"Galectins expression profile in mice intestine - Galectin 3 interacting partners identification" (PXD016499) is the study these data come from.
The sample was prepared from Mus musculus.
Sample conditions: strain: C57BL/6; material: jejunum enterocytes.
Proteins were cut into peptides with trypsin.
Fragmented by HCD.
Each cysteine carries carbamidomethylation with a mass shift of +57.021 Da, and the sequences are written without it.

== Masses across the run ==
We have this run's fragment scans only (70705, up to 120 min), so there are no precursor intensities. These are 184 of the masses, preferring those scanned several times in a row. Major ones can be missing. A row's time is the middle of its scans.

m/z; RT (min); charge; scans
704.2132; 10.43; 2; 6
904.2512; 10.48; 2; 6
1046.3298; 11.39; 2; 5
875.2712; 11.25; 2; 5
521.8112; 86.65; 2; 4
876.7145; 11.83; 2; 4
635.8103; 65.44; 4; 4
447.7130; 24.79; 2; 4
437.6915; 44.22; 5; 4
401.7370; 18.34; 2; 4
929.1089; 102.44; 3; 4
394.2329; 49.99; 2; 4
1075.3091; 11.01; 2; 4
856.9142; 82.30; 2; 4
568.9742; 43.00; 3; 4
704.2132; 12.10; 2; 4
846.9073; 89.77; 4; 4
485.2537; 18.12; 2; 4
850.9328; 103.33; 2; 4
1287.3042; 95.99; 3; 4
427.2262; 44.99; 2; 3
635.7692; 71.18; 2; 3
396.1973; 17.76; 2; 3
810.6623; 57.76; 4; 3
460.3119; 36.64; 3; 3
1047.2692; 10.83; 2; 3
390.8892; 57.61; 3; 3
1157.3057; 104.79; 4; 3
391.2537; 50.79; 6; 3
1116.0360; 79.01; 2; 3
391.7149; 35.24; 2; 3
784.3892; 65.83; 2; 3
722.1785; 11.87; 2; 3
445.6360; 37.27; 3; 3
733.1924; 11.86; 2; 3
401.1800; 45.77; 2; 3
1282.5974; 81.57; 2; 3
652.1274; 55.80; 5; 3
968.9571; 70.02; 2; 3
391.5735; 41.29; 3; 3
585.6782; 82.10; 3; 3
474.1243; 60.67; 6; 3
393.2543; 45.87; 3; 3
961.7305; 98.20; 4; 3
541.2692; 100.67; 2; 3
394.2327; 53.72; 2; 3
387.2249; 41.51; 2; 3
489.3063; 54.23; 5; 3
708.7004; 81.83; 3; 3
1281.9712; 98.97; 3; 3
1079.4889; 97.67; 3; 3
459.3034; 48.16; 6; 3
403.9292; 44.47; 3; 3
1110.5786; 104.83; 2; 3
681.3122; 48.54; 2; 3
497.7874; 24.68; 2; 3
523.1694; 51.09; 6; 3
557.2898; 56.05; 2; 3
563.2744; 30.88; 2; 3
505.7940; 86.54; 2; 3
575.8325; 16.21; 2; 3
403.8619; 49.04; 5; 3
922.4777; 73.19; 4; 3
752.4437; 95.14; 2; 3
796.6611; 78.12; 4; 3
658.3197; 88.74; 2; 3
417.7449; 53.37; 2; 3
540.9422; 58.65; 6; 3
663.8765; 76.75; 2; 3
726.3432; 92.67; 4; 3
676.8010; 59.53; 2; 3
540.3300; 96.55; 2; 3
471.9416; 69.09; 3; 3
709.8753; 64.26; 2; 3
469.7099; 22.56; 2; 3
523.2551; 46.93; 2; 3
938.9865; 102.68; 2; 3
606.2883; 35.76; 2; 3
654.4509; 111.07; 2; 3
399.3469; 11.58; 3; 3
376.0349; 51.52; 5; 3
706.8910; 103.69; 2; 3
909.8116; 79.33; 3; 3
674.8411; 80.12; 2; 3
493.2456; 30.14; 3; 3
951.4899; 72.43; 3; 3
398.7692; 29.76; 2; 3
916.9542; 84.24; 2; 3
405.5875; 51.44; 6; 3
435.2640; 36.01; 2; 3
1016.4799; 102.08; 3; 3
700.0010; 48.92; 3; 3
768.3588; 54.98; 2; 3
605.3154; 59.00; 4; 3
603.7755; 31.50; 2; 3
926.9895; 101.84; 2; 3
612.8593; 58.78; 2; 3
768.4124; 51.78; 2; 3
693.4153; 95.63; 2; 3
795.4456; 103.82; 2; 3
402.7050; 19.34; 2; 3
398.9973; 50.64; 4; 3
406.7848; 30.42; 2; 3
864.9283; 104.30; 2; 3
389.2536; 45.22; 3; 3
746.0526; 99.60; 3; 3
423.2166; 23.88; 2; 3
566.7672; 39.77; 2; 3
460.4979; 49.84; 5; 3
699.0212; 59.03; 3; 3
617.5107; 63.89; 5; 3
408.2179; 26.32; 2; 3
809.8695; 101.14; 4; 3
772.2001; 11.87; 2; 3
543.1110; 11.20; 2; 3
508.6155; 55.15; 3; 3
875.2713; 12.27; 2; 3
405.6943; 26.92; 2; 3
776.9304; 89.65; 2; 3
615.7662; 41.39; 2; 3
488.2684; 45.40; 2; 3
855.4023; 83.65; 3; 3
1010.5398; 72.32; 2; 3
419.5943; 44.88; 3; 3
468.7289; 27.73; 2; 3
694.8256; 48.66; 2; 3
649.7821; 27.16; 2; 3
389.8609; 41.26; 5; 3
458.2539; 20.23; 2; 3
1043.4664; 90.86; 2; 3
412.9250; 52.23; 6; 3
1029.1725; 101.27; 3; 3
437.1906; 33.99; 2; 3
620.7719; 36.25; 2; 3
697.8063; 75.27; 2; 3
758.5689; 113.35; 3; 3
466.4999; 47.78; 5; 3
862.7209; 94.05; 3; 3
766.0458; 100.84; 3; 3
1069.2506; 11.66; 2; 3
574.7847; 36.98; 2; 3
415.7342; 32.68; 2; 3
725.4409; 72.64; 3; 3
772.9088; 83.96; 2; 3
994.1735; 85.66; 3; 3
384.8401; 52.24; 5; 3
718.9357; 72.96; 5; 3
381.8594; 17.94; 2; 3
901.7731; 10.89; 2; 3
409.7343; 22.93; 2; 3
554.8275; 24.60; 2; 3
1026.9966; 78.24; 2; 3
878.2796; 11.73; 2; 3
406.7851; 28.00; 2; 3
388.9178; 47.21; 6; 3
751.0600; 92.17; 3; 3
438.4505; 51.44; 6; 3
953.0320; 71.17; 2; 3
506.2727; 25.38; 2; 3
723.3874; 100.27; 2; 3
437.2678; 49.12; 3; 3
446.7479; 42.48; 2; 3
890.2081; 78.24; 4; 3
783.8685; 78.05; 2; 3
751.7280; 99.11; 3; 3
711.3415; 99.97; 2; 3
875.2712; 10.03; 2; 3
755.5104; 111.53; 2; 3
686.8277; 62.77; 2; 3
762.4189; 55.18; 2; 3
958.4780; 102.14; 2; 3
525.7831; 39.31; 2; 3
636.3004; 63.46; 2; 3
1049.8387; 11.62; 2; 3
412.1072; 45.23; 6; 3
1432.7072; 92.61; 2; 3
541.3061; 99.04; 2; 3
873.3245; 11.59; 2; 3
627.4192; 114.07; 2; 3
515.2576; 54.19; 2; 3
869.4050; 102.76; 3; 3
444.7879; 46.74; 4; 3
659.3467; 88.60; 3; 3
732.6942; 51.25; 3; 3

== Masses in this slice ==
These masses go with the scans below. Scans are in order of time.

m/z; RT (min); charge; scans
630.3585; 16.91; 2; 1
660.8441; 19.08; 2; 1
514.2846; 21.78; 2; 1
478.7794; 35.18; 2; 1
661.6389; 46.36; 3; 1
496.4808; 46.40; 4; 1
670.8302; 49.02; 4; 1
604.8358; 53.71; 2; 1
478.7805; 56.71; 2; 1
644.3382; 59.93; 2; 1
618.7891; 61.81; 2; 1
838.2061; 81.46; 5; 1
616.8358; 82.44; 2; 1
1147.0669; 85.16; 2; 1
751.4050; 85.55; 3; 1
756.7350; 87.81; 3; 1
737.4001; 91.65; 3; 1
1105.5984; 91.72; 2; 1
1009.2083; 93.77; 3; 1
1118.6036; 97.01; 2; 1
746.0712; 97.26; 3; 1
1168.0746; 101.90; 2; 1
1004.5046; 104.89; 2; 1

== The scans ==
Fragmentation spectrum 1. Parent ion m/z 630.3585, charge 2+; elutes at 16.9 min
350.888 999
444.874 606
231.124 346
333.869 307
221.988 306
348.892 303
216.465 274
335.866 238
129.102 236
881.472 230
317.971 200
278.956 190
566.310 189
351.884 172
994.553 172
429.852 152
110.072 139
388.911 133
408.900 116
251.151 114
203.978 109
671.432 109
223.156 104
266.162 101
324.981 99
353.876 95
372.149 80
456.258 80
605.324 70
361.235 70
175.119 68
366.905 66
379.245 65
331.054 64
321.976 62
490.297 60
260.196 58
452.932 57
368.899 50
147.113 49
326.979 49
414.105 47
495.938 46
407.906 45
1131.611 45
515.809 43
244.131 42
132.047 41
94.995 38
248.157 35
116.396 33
What each peak is: y1 +K 147.113; y2 +T 248.157; y4 +KN 490.297; y5 +D 605.324; y7 +YI 881.472; y8 +I 994.553; y9 +H 1131.611; y9 2+ 566.310; b2 +KH 266.162; b3 +I 379.245; y1-H2O 129.102; b3-H2O 361.235; imm H 110.072
Possible peptides:
1. KHIYIDKNTK, 99%

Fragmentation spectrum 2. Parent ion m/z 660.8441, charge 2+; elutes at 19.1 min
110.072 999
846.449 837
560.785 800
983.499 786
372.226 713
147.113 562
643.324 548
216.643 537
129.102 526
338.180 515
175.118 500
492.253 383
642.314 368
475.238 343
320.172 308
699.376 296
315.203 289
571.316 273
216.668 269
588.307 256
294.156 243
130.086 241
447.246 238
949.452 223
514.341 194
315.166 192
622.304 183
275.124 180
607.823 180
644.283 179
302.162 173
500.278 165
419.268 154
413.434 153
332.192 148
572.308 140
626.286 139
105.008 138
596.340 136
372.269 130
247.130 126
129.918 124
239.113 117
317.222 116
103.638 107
What each peak is: y1 +K 147.113; y3 +PA 315.203; y4 +G 372.226; y5 +Q 500.278; y6 +A 571.316; y7 +Q 699.376; y8 +F 846.449; y9 +H 983.499; y9 2+ 492.253; y10 2+ +H 560.785; b3 +VTH 338.180; b4 +H 475.238; b5 +F 622.304; b8 +QAQ 949.452; y1-H2O 129.102; y1-NH3 130.086; b3-H2O 320.172; a4 447.246; int TH 239.113; int HH-CO 247.130; int HH 275.124; imm H 110.072
Possible peptides:
1. VTHHFQAQGPAK, 99%

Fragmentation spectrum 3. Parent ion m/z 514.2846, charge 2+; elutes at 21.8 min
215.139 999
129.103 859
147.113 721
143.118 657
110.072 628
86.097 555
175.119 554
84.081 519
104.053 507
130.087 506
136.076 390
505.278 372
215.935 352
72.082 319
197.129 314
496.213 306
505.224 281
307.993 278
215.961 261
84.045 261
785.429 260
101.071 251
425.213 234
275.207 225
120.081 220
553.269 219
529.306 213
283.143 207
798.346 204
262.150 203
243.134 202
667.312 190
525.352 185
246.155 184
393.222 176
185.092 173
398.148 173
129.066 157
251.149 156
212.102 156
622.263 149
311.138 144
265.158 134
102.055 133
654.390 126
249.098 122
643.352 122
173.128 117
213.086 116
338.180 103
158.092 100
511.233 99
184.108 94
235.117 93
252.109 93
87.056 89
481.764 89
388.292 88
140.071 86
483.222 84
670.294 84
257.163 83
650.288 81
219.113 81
What each peak is: y1 +K 147.113; y2 +K 275.207; y3 +I 388.292; y4 +H 525.352; y5 +E 654.390; y6 +M 785.429; y6 2+ 393.222; b2 +EI 243.134; y1-H2O 129.103; y1-NH3 130.087; b5-H2O 622.263; a1 102.055; a2 215.139; prec-H2O 2+ 505.278; int MEH 398.148; int IMEH 511.233; imm E-H2O 84.045; imm K-NH3 84.081; imm L/I 86.097; imm M 104.053; imm H 110.072
Possible peptides:
1. EIMEHIKK, 99%

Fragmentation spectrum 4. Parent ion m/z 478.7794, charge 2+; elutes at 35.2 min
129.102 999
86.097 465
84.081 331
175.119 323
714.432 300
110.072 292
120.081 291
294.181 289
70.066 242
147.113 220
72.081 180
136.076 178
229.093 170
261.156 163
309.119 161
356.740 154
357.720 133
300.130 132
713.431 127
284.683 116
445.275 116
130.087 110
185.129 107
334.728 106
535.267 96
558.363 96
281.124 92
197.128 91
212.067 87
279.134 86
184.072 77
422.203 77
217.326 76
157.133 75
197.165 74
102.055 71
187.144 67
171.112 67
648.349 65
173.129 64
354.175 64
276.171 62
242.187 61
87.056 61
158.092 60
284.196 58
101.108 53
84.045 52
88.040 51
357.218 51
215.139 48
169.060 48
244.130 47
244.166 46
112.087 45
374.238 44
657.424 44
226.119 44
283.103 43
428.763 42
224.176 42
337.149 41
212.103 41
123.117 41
What each peak is: y1 +K 147.113; y2 +N 261.156; y3 +I 374.238; y4 +A 445.275; y5 +I 558.363; y6 +V 657.424; b2 +NN 229.093; b3 +A 300.130; y1-H2O 129.102; y1-NH3 130.087; y2-NH3 244.130; y3-NH3 357.218; b2-NH3 212.067; b3-NH3 283.103; a1 87.056; int AVI 284.196; imm V 72.081; imm K-NH3 84.081; imm L/I 86.097; imm K 101.108
Possible peptides:
1. NNAVIAINK, 99%

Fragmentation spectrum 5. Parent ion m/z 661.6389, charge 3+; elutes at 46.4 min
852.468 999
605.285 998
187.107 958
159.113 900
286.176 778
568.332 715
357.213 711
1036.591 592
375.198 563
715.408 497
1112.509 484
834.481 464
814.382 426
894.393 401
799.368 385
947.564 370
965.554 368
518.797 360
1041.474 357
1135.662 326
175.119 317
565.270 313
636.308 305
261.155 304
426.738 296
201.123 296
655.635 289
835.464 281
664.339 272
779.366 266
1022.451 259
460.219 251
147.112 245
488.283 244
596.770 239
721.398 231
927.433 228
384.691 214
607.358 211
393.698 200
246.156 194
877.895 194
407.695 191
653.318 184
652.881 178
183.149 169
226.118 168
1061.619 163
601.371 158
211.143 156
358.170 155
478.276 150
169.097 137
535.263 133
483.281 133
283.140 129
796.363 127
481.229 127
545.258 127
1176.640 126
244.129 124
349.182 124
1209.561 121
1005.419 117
What each peak is: y1 +R 175.119; y4 +FNE 565.270; y4 2+ 283.140; y5 +V 664.339; y6 +D 779.366; y7 +D 894.393; y8 +Q 1022.451; y12 2+ 796.363; y13 2+ +Y 877.895; y14 2+ +V 927.433; b6 814.382; b6 2+ 407.695; b7 2+ +F 481.229; b8 2+ +Q 545.258; y8-NH3 1005.419; a2 201.123; prec-H2O 3+ 655.635
Possible peptides:
1. EVYREHFQDDVFNER, 99%

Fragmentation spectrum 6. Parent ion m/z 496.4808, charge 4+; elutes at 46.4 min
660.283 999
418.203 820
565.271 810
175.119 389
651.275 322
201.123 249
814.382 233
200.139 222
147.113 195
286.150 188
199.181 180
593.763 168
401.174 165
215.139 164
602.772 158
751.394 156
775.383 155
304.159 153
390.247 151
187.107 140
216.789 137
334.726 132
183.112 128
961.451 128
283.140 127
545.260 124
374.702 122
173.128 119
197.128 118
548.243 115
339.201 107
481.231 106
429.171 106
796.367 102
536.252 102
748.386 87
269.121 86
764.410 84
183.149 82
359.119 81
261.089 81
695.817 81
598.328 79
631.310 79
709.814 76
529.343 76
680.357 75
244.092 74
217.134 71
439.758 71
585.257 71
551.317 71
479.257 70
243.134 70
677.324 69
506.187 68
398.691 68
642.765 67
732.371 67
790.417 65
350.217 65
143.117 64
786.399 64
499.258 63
Same neutral mass as scan 5, at another charge and at about the same time. The peaks in common include scan 5's b6, b7 2+, b8 2+, y1, y4, y4 2+ and y12 2+.
What each peak is: y1 +R 175.119; y2 +E 304.159; y3 +N 418.203; y4 +F 565.271; y4 2+ 283.140; y9 2+ 585.257; y12 2+ +REH 796.367; b5 677.324; b6 +H 814.382; b7 +F 961.451; b7 2+ 481.231; b8 2+ +Q 545.260; b9 2+ +D 602.772; b10 2+ +D 660.283; b11 2+ +V 709.814; y2-H2O 286.150; y3-NH3 401.174; y4-NH3 548.243; b6-H2O 2+ 398.691; b8-H2O 2+ 536.252; b9-H2O 2+ 593.763; b10-H2O 2+ 651.275; a2 201.123; int QD 244.092; int QDD 359.119; int FQDD 506.187
Possible peptides:
1. EVYREHFQDDVFNER, 99%

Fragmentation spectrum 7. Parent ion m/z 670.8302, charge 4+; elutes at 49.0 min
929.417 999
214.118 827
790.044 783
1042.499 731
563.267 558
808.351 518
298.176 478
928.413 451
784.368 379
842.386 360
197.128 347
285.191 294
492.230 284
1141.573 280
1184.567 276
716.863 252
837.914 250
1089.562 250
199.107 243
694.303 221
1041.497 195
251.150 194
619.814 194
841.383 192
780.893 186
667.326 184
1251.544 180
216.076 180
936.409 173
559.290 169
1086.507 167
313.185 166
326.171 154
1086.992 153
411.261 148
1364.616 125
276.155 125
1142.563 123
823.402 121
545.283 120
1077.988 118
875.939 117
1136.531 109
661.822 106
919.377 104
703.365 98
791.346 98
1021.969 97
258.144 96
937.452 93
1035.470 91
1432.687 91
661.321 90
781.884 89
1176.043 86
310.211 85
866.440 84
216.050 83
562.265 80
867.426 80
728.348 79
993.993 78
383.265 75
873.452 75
What each peak is: y2 +EK 276.155; y4 +SE 492.230; y5 +A 563.267; y6 +M 694.303; y7 +N 808.351; y8 +Q 936.409; y9 +V 1035.470; y11 +SE 1251.544; y12 +L 1364.616; y17 2+ 1021.969; y18 2+ +E 1086.507; y20 2+ +PV 1184.567; y20 3+ 790.044; b3 +AAA 214.118; b4 +V 313.185; b18 2+ 993.993; y2-H2O 258.144; y8-NH3 919.377; y18-NH3 2+ 1077.988; y20-NH3 2+ 1176.043; a4 285.191; int PVE 326.171
Possible peptides:
1. AAAVPVEFKEHHLSEVQNMASEEK, 99%

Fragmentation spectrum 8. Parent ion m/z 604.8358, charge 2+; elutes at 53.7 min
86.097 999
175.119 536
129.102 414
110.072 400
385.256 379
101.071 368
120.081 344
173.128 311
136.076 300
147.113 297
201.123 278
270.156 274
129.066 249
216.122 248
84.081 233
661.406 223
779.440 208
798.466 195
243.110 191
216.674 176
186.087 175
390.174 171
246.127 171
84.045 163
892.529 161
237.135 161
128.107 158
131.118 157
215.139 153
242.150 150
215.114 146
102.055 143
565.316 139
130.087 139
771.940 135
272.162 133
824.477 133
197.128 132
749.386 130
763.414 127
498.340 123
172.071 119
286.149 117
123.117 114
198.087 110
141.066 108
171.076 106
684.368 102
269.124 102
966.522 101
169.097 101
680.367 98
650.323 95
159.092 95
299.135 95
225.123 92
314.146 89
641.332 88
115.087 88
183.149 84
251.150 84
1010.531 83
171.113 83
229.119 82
What each peak is: y1 +R 175.119; y4 +QVY 565.316; y6 +TL 779.440; y7 +L 892.529; b2-H2O 171.076; b3-H2O 299.135; imm Q-NH3 84.045; imm L/I 86.097; imm Q 101.071; imm Y 136.076
Possible peptides:
1. STQLTLQVYR, 90%

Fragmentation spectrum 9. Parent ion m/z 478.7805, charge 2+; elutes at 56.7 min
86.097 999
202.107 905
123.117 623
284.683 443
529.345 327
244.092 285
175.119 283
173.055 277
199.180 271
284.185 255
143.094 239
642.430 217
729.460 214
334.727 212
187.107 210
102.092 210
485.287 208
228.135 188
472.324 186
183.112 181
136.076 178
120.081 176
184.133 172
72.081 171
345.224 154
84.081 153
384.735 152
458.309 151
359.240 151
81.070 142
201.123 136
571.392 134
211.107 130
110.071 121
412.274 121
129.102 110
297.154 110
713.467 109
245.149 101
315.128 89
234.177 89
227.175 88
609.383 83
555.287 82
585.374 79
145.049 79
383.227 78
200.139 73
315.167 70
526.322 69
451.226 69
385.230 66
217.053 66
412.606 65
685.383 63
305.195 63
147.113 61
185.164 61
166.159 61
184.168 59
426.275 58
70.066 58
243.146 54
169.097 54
What each peak is: y1 +R 175.119; y3 +LA 359.240; y4 +L 472.324; y5 +V 571.392; y6 +A 642.430; y7 +A 713.467; b2 +DG 173.055; b3 +A 244.092; b4 +A 315.128; imm V 72.081; imm L/I 86.097
Possible peptides:
1. DGAAAVLLAR, 99%

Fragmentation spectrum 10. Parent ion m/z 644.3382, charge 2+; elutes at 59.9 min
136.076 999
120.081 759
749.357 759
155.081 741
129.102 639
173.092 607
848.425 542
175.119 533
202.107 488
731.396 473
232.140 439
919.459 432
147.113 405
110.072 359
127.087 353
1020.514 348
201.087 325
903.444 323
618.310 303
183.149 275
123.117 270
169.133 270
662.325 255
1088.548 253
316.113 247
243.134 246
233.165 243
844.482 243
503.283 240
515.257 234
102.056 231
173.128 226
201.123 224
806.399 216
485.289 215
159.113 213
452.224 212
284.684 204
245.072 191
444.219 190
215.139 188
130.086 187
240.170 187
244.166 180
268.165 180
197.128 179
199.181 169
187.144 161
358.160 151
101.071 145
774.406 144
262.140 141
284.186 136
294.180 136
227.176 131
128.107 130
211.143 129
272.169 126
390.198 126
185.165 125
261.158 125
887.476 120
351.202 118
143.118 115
What each peak is: y1 +R 175.119; y2 +G 232.140; y4 +PD 444.219; y5 +A 515.257; y6 +F 662.325; y7 +S 749.357; y8 +V 848.425; y9 +A 919.459; y10 +T 1020.514; b2 +GP 155.081; b3 +I 268.165; b4-H2O 351.202; a2 127.087; a3 240.170; imm F 120.081
Possible peptides:
1. GPITAVSFAPDGR, 99%

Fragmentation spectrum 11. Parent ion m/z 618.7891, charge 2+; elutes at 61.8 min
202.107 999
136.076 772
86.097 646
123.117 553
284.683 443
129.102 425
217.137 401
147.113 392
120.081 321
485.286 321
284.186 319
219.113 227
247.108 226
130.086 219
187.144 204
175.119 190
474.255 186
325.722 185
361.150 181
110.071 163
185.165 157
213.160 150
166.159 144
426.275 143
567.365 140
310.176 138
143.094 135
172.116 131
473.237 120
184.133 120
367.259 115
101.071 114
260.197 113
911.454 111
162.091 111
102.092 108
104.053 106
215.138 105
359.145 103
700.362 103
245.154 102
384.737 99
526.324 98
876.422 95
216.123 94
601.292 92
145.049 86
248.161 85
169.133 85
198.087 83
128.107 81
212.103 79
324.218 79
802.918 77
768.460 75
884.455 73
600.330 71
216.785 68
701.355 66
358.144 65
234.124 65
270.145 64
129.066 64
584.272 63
What each peak is: y1 +K 147.113; y2 +Y 310.176; y3 +Y 473.237; y4 +Q 601.292; y6 +FQ 876.422; b2 +(+26.02)-YG 247.108; b3 +N 361.150; y1-H2O 129.102; y1-NH3 130.086; y4-NH3 584.272; a1 162.091; a2 219.113; imm Q 101.071; imm F 120.081; imm Y 136.076
Possible peptides:
1. (+26.02)-YGNFQQYYK, 85%
2. something else, 15%

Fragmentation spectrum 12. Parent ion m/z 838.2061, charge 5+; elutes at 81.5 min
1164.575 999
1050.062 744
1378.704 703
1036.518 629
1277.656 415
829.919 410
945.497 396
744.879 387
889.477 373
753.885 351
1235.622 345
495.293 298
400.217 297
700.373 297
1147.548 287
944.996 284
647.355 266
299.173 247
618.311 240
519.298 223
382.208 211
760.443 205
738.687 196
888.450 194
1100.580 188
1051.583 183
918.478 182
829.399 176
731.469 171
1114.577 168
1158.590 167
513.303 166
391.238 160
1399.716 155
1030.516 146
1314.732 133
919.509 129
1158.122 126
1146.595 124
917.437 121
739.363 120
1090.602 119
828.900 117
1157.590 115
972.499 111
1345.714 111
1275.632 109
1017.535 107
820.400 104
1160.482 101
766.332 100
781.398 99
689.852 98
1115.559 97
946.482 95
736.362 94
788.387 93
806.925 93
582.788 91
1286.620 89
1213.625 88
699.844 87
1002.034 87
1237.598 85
What each peak is: y7 918.478; y8 +V 1017.535; y11 +SLQ 1345.714; y15 2+ 888.450; y16 2+ +L 944.996; y18 2+ +PI 1050.062; y18 3+ 700.373; y21 2+ +SGA 1157.590; y14-NH3 2+ 829.399; y22-NH3 2+ 1213.625; y23-NH3 2+ 1277.656; y16 2+ isotope 945.497
Possible peptides:
1. VNPSQTHNNM(+15.99)YAWGQESGAPILTDDVSLQVFMDHLKK, 60%
2. something else, 40%

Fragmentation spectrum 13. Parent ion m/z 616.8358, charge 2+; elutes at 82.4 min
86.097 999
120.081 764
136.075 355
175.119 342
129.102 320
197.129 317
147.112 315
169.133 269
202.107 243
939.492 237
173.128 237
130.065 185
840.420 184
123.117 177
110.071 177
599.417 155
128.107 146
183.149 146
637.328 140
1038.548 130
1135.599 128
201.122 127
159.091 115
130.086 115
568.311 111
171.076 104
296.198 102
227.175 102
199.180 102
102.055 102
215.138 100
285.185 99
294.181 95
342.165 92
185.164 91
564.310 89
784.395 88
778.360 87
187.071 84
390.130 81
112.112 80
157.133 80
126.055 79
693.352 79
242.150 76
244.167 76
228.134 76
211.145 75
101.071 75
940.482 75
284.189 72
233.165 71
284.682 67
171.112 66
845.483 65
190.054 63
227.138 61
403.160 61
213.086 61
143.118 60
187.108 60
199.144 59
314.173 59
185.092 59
What each peak is: y1 +R 175.119; y4 +EFL 564.310; y5 +E 693.352; y6 +F 840.420; y7 +V 939.492; y8 +V 1038.548; y9 +P 1135.599; y9 2+ 568.311; b3 +PPV 294.181; imm L/I 86.097; imm E 102.055; imm F 120.081
Possible peptides:
1. PPVVFEEFLR, 99%

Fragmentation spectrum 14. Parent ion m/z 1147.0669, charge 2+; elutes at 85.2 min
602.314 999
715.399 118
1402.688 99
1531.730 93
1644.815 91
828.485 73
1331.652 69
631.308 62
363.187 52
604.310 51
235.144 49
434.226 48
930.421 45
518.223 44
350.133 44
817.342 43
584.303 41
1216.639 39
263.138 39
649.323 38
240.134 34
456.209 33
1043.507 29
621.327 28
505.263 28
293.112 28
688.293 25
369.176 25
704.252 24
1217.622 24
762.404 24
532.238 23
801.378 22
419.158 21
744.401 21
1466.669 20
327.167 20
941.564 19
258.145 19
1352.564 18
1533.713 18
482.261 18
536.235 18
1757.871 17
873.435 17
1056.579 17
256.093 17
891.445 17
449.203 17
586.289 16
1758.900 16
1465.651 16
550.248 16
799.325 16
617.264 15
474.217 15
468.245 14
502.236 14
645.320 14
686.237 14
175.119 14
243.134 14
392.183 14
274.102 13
What each peak is: y3 +SEK 363.187; y4 +A 434.226; y5 +A 505.263; y6 +P 602.314; y7 +I 715.399; y8 +L 828.485; y9 +I 941.564; y11 +CD 1216.639; y12 +D 1331.652; y13 +A 1402.688; y14 +E 1531.730; y15 +L 1644.815; b2 +VY 263.138; b3 +E 392.183; b4 +G 449.203; b5 +S 536.235; b6 +I 649.323; b7 +L 762.404; b8 +E 891.445; b12 1352.564; b13 +I 1465.651; y2-H2O 258.145; y6-H2O 584.303; b5-H2O 518.223; b6-H2O 631.308; b7-H2O 744.401; b8-H2O 873.435; a2 235.144; a6 621.327; int PAA 240.134; int LE 243.134; int EGS-H2O 256.093; int EGS 274.102; int YE 293.112; int PAAS 327.167; int YEG 350.133; int PAASE 456.209; int CDIL 502.236
Possible peptides:
1. VYEGSILEADCDILIPAASEK, 99%

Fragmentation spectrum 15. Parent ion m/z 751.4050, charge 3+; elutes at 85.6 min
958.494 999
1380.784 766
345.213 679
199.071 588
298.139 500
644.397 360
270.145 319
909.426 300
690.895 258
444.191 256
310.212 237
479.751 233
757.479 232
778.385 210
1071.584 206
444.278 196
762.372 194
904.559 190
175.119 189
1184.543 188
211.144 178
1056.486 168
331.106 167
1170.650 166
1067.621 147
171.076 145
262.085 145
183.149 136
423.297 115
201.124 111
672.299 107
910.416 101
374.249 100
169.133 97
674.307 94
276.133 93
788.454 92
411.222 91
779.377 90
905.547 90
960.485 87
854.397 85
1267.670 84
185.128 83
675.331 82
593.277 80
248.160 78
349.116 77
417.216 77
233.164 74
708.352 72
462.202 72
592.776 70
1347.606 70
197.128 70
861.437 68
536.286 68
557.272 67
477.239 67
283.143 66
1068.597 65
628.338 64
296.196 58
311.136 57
What each peak is: y1 +R 175.119; y3 +KA 374.249; y7 762.372; y8 +V 861.437; y9 +P 958.494; y9 2+ 479.751; y10 +L 1071.584; y10 2+ 536.286; y11 +V 1170.650; y13 +PI 1380.784; y13 2+ 690.895; b2 +(+26.02)-DG 199.071; b3 +V 298.139; b4 +I 411.222; b6 +NM(+15.99) 672.299; b8-H2O 854.397; a2 171.076; a3 270.145; int PV-CO 169.133; int IP-CO 183.149; int PV 197.128; int SI 201.124; int IP 211.144; int NM(+15.99) 262.085; int PIV 310.212; int NM(+15.99)S-H2O 331.106; int NM(+15.99)S 349.116; int IPIV 423.297; int INM(+15.99)S 462.202
Possible peptides:
1. (+26.02)-DGVINM(+15.99)SIPIVLPVSADDKAR, 85%
2. something else, 15%

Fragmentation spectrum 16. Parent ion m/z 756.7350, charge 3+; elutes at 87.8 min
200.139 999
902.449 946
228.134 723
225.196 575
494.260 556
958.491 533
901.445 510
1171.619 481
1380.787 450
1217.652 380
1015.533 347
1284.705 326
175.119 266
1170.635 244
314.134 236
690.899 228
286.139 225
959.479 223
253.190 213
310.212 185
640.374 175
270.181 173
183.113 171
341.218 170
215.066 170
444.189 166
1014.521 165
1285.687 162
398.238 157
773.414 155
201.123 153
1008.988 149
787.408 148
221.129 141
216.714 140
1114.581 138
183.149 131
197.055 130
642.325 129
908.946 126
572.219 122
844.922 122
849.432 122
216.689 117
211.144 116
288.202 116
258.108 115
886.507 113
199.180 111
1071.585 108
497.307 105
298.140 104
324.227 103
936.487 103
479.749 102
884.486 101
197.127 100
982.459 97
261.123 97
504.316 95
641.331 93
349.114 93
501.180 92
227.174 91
What each peak is: y1 +R 175.119; y9 958.491; y9 2+ 479.749; y10 +L 1071.585; y11 +V 1170.635; y13 +PI 1380.787; y13 2+ 690.899; b2 +(+42.01)-DG 215.066; b3 +V 314.134; b2-H2O 197.055; a3 286.139
Possible peptides:
1. (+42.01)-DGVINM(+15.99)SIPIVLPVSADDKAR, 30%
2. something else, 70%

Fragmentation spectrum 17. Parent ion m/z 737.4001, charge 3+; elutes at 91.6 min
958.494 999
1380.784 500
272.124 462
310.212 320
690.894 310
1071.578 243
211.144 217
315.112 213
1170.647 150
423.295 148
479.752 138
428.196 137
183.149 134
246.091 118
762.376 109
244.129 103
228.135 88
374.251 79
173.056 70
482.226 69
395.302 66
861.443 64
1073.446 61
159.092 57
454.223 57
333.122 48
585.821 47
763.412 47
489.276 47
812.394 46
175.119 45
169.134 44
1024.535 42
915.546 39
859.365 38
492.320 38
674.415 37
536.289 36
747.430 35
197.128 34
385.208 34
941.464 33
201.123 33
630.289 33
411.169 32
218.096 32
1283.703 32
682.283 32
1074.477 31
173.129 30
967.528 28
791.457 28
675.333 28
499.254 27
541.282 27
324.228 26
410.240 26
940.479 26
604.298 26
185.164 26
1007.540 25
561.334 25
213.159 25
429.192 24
Relative to scan 15, this peptide measures about 42.01 Da lighter. The peaks in common include that scan's y8, y9, y9 2+, y10, y10 2+, y11, y13 and y13 2+. Shifted by that mass: scan 15's b6 to 630.289.
What each peak is: y1 +R 175.119; y3 +KA 374.251; y4 +D 489.276; y5 +D 604.298; y6 +A 675.333; y7 +S 762.376; y8 +V 861.443; y9 +P 958.494; y9 2+ 479.752; y10 +L 1071.578; y10 2+ 536.289; y11 +V 1170.647; y11 2+ 585.821; y13 +PI 1380.784; y13 2+ 690.894; y14 2+ +I 747.430; b2 +DG 173.056; b3 +V 272.124; b4 +I 385.208; b5 +N 499.254; b6 +M 630.289; y9-H2O 940.479; y9-NH3 941.464; b5-NH3 482.226; b8-H2O 812.394; a3 244.129; int PV-CO 169.134; int SI-CO 173.129; int IP-CO 183.149; int VI-CO 185.164; int PV 197.128; int SI 201.123; int IP 211.144; int VI 213.159; int NM-CO 218.096; int IN 228.135; int NM 246.091; int PIV 310.212; int NMS-H2O 315.112; int IPI 324.228; int NMS 333.122; int IPIV 423.295
Possible peptides:
1. DGVINMSIPIVLPVSADDKAR, 99%

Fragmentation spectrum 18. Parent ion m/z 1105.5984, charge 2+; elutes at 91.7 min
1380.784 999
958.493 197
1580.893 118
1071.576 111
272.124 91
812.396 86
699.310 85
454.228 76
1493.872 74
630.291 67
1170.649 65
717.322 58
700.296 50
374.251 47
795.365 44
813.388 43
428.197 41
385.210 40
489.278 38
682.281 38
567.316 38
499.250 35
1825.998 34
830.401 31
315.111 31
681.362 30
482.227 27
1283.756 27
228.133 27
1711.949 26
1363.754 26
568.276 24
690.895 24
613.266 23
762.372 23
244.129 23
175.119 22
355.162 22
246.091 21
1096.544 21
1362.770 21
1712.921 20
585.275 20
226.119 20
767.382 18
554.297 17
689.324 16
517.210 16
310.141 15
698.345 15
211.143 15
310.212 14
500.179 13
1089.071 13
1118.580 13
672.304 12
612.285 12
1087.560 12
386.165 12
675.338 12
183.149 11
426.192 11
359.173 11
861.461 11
Same neutral mass as scan 17, at another charge and at about the same time. Shared peaks include that scan's y4, y6, y7, y9, y10, y11, y13 and y13 2+.
What each peak is: y1 +R 175.119; y3 +KA 374.251; y4 +D 489.278; y6 +AD 675.338; y7 +S 762.372; y9 +PV 958.493; y10 +L 1071.576; y11 +V 1170.649; y13 +PI 1380.784; y13 2+ 690.895; y14 +I 1493.872; y15 +S 1580.893; y16 +M 1711.949; y17 +N 1825.998; b3 +DGV 272.124; b4 +I 385.210; b5 +N 499.250; b6 +M 630.291; b7 +S 717.322; b8 +I 830.401; y13-H2O 1362.770; y13-NH3 1363.754; b5-NH3 482.227; b6-H2O 612.285; b6-NH3 613.266; b7-H2O 699.310; b7-NH3 700.296; b8-H2O 812.396; b8-NH3 813.388; a3 244.129; a7 689.324; int IP-CO 183.149; int IP 211.143; int IN 228.133; int NM 246.091; int PIV 310.212; int INM 359.173
Possible peptides:
1. DGVINMSIPIVLPVSADDKAR, 99%

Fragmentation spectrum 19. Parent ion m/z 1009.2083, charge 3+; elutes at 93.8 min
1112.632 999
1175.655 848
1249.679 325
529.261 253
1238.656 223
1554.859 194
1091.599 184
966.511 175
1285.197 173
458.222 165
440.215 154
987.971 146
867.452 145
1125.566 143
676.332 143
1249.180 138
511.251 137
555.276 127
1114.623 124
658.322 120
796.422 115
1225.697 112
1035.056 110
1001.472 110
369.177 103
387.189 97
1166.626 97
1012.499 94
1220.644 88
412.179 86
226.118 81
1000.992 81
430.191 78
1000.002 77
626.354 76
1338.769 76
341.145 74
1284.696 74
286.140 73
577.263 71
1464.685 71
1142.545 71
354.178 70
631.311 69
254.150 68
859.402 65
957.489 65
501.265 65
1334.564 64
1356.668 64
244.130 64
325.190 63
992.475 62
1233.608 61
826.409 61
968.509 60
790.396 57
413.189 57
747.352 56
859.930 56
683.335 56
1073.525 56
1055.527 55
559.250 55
What each peak is: y10 1112.632; y11 +I 1225.697; y14 +SEL 1554.859; y19 2+ 1035.056; y20 2+ +L 1091.599; y22 2+ +PA 1175.655; y23 2+ +F 1249.180; y24 2+ +A 1284.696; b3 +ADV 286.140; b4 +T 387.189; b5 +A 458.222; b6 +A 529.261; b7 +F 676.332; b10 +PAL 957.489; y22-H2O 2+ 1166.626; b4-H2O 369.177; b5-H2O 440.215; b6-H2O 511.251; b7-H2O 658.322; b9-H2O 826.409; a6 501.265; int TAA-H2O 226.118; int TAA 244.130; int PALGTD 555.276; y23 2+ isotope 1249.679; y24 2+ isotope 1285.197
Possible peptides:
1. ADVTAAFPALGTDQISELIPGKEELNVVK, 90%

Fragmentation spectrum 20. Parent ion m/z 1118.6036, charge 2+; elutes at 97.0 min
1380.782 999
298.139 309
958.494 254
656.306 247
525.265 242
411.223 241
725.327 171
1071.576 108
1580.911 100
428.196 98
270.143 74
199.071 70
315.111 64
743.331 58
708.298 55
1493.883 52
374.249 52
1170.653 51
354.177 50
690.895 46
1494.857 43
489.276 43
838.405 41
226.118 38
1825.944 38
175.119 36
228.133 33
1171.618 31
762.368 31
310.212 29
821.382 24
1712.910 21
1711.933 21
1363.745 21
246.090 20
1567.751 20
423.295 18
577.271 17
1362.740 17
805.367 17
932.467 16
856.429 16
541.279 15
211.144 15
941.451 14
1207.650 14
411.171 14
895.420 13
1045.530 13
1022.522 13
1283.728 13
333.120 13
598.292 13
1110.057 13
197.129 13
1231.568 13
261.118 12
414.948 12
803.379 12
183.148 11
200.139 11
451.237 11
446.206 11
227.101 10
Compared with scan 15, the neutral mass is about 16.00 Da lighter. Shared peaks include scan 15's y1, y3, y7, y9, y10, y11, y13 and y13 2+. Shifted by that mass: scan 15's b6 to 656.306.
What each peak is: y1 +R 175.119; y3 +KA 374.249; y4 +D 489.276; y7 +SAD 762.368; y9 +PV 958.494; y10 +L 1071.576; y11 +V 1170.653; y12 +I 1283.728; y13 +P 1380.782; y13 2+ 690.895; y15 +SI 1580.911; y16 +M 1711.933; b2 +(+26.02)-DG 199.071; b3 +V 298.139; b4 +I 411.223; b5 +N 525.265; b6 +M 656.306; b7 +S 743.331; b8 +I 856.429; y13-NH3 1363.745; b7-H2O 725.327; b8-H2O 838.405; a3 270.143; int IP-CO 183.148; int PV 197.129; int KA 200.139; int IP 211.144; int IN 228.133; int NM 246.090; int PIV 310.212; int NMS-H2O 315.111; int NMS 333.120; int IPIV 423.295; int INMS 446.206
Possible peptides:
1. (+26.02)-DGVINMSIPIVLPVSADDKAR, 90%

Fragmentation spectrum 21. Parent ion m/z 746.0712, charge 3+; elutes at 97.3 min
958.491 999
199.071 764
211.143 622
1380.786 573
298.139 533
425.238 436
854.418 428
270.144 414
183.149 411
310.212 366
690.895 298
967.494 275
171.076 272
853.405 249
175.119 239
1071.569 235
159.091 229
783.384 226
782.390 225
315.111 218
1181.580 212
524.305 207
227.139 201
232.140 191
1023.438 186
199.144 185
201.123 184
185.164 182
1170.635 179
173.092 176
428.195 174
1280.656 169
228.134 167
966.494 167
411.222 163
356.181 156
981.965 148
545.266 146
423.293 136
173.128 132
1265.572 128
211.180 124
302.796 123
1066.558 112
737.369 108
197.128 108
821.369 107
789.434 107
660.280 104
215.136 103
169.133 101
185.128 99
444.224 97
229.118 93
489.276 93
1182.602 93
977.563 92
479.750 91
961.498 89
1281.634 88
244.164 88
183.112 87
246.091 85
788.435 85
What each peak is: y1 +R 175.119; y4 +DKA 489.276; y9 958.491; y9 2+ 479.750; y10 +L 1071.569; y11 +V 1170.635; y13 +PI 1380.786; y13 2+ 690.895; b2 +(+26.02)-DG 199.071; b3 +V 298.139; b4 +I 411.222; b10 1066.558; a2 171.076; a3 270.144; int PIV 310.212; int IPIV 423.293
Possible peptides:
1. (+26.02)-DGVINMSIPIVLPVSADDKAR, 40%
2. something else, 60%

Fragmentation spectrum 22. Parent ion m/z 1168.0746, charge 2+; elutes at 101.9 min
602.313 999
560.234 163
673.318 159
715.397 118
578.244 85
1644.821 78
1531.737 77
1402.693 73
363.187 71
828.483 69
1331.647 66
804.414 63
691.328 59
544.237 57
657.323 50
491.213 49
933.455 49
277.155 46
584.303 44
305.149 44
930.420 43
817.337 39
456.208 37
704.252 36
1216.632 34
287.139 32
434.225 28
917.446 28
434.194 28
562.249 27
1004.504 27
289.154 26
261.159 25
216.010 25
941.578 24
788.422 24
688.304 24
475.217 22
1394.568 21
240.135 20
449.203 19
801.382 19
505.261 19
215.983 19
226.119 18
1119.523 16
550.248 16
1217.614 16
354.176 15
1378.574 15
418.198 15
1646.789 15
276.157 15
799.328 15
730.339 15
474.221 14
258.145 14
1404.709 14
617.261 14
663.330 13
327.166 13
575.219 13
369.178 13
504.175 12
Relative to scan 14, the neutral mass is about 42.02 Da heavier. The peaks in common include that scan's y7, y8, y9, y11, y12, y13, y14 and y15. Shifted by that mass: scan 14's b2 to 305.149, b3 to 434.194, b4 to 491.213, b5 to 578.244, b6 to 691.328.
What each peak is: y2 +EK 276.157; y3 +S 363.187; y4 +A 434.225; y5 +A 505.261; y6 +P 602.313; y7 +I 715.397; y8 +L 828.483; y9 +I 941.578; y11 +CD 1216.632; y12 +D 1331.647; y13 +A 1402.693; y14 +E 1531.737; y15 +L 1644.821; b2 +(+42.01)-VY 305.149; b3 +E 434.194; b4 +G 491.213; b5 +S 578.244; b6 +I 691.328; b7 +L 804.414; b8 +E 933.455; b9 +A 1004.504; b10 +D 1119.523; b12 +CD 1394.568; y2-H2O 258.145; y6-H2O 584.303; y12-H2O 2+ 657.323; b2-H2O 287.139; b5-H2O 560.234; b6-H2O 673.318; a2 277.155; a5 550.248; a6 663.330; int PAA 240.135; int PAAS 327.166; int PAASE 456.208; int DCDI 504.175
Possible peptides:
1. (+42.01)-VYEGSILEADCDILIPAASEK, 90%

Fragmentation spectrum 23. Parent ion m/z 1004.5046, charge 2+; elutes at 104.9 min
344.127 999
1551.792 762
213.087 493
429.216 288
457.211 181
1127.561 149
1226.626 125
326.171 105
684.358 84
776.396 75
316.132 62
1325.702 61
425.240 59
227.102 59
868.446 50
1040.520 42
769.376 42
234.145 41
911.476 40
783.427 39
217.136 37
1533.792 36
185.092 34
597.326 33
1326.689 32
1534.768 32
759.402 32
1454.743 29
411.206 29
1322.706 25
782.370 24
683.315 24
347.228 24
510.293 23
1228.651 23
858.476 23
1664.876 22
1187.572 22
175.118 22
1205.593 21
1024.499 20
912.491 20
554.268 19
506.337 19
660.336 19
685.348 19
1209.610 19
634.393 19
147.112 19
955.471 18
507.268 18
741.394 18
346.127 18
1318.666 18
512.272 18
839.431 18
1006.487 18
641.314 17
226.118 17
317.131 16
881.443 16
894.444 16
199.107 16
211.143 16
What each peak is: y1 +K 147.112; y2 +S 234.145; y3 +L 347.228; y4 +Y 510.293; y5 +S 597.326; y6 +S 684.358; y7 +V 783.427; y8 +Q 911.476; y9 +E 1040.520; y10 +S 1127.561; y11 +V 1226.626; y12 +V 1325.702; y13 +E 1454.743; y14 +P 1551.792; y14 2+ 776.396; y15 +I 1664.876; b2 +PD 213.087; b3 +M 344.127; b4 +I 457.211; b5 +P 554.268; b6 +E 683.315; b7 +V 782.370; b8 +V 881.443; y11-NH3 1209.610; y14-H2O 1533.792; y14-NH3 1534.768; a2 185.092; a3 316.132; a4 429.216; int PE-CO 199.107; int IP 211.143; int PE 227.102; int PEV 326.171; int PEVV 425.240; int PEVVS 512.272; int PEVVSE 641.314
Possible peptides:
1. PDMIPEVVSEQVSSYLSK, 99%

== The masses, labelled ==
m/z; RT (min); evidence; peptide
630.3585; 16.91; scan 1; KHIYIDKNTK
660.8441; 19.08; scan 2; VTHHFQAQGPAK
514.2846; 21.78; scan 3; EIMEHIKK
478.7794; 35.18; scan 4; NNAVIAINK
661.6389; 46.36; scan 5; EVYREHFQDDVFNER
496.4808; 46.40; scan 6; EVYREHFQDDVFNER
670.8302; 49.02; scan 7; AAAVPVEFKEHHLSEVQNMASEEK
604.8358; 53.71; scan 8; STQLTLQVYR
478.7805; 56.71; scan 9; DGAAAVLLAR
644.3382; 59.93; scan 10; GPITAVSFAPDGR
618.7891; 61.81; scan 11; (+26.02)-YGNFQQYYK
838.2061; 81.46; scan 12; VNPSQTHNNM(+15.99)YAWGQESGAPILTDDVSLQVFMDHLKK (uncertain)
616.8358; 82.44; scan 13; PPVVFEEFLR
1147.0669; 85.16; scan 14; VYEGSILEADCDILIPAASEK
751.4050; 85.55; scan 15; (+26.02)-DGVINM(+15.99)SIPIVLPVSADDKAR
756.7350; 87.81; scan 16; (+42.01)-DGVINM(+15.99)SIPIVLPVSADDKAR (only a guess)
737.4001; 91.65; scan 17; DGVINMSIPIVLPVSADDKAR
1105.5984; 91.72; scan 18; DGVINMSIPIVLPVSADDKAR
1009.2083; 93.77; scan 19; ADVTAAFPALGTDQISELIPGKEELNVVK
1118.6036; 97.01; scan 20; (+26.02)-DGVINMSIPIVLPVSADDKAR
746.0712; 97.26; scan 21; (+26.02)-DGVINMSIPIVLPVSADDKAR (only a guess)
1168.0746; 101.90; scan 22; (+42.01)-VYEGSILEADCDILIPAASEK
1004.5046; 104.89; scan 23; PDMIPEVVSEQVSSYLSK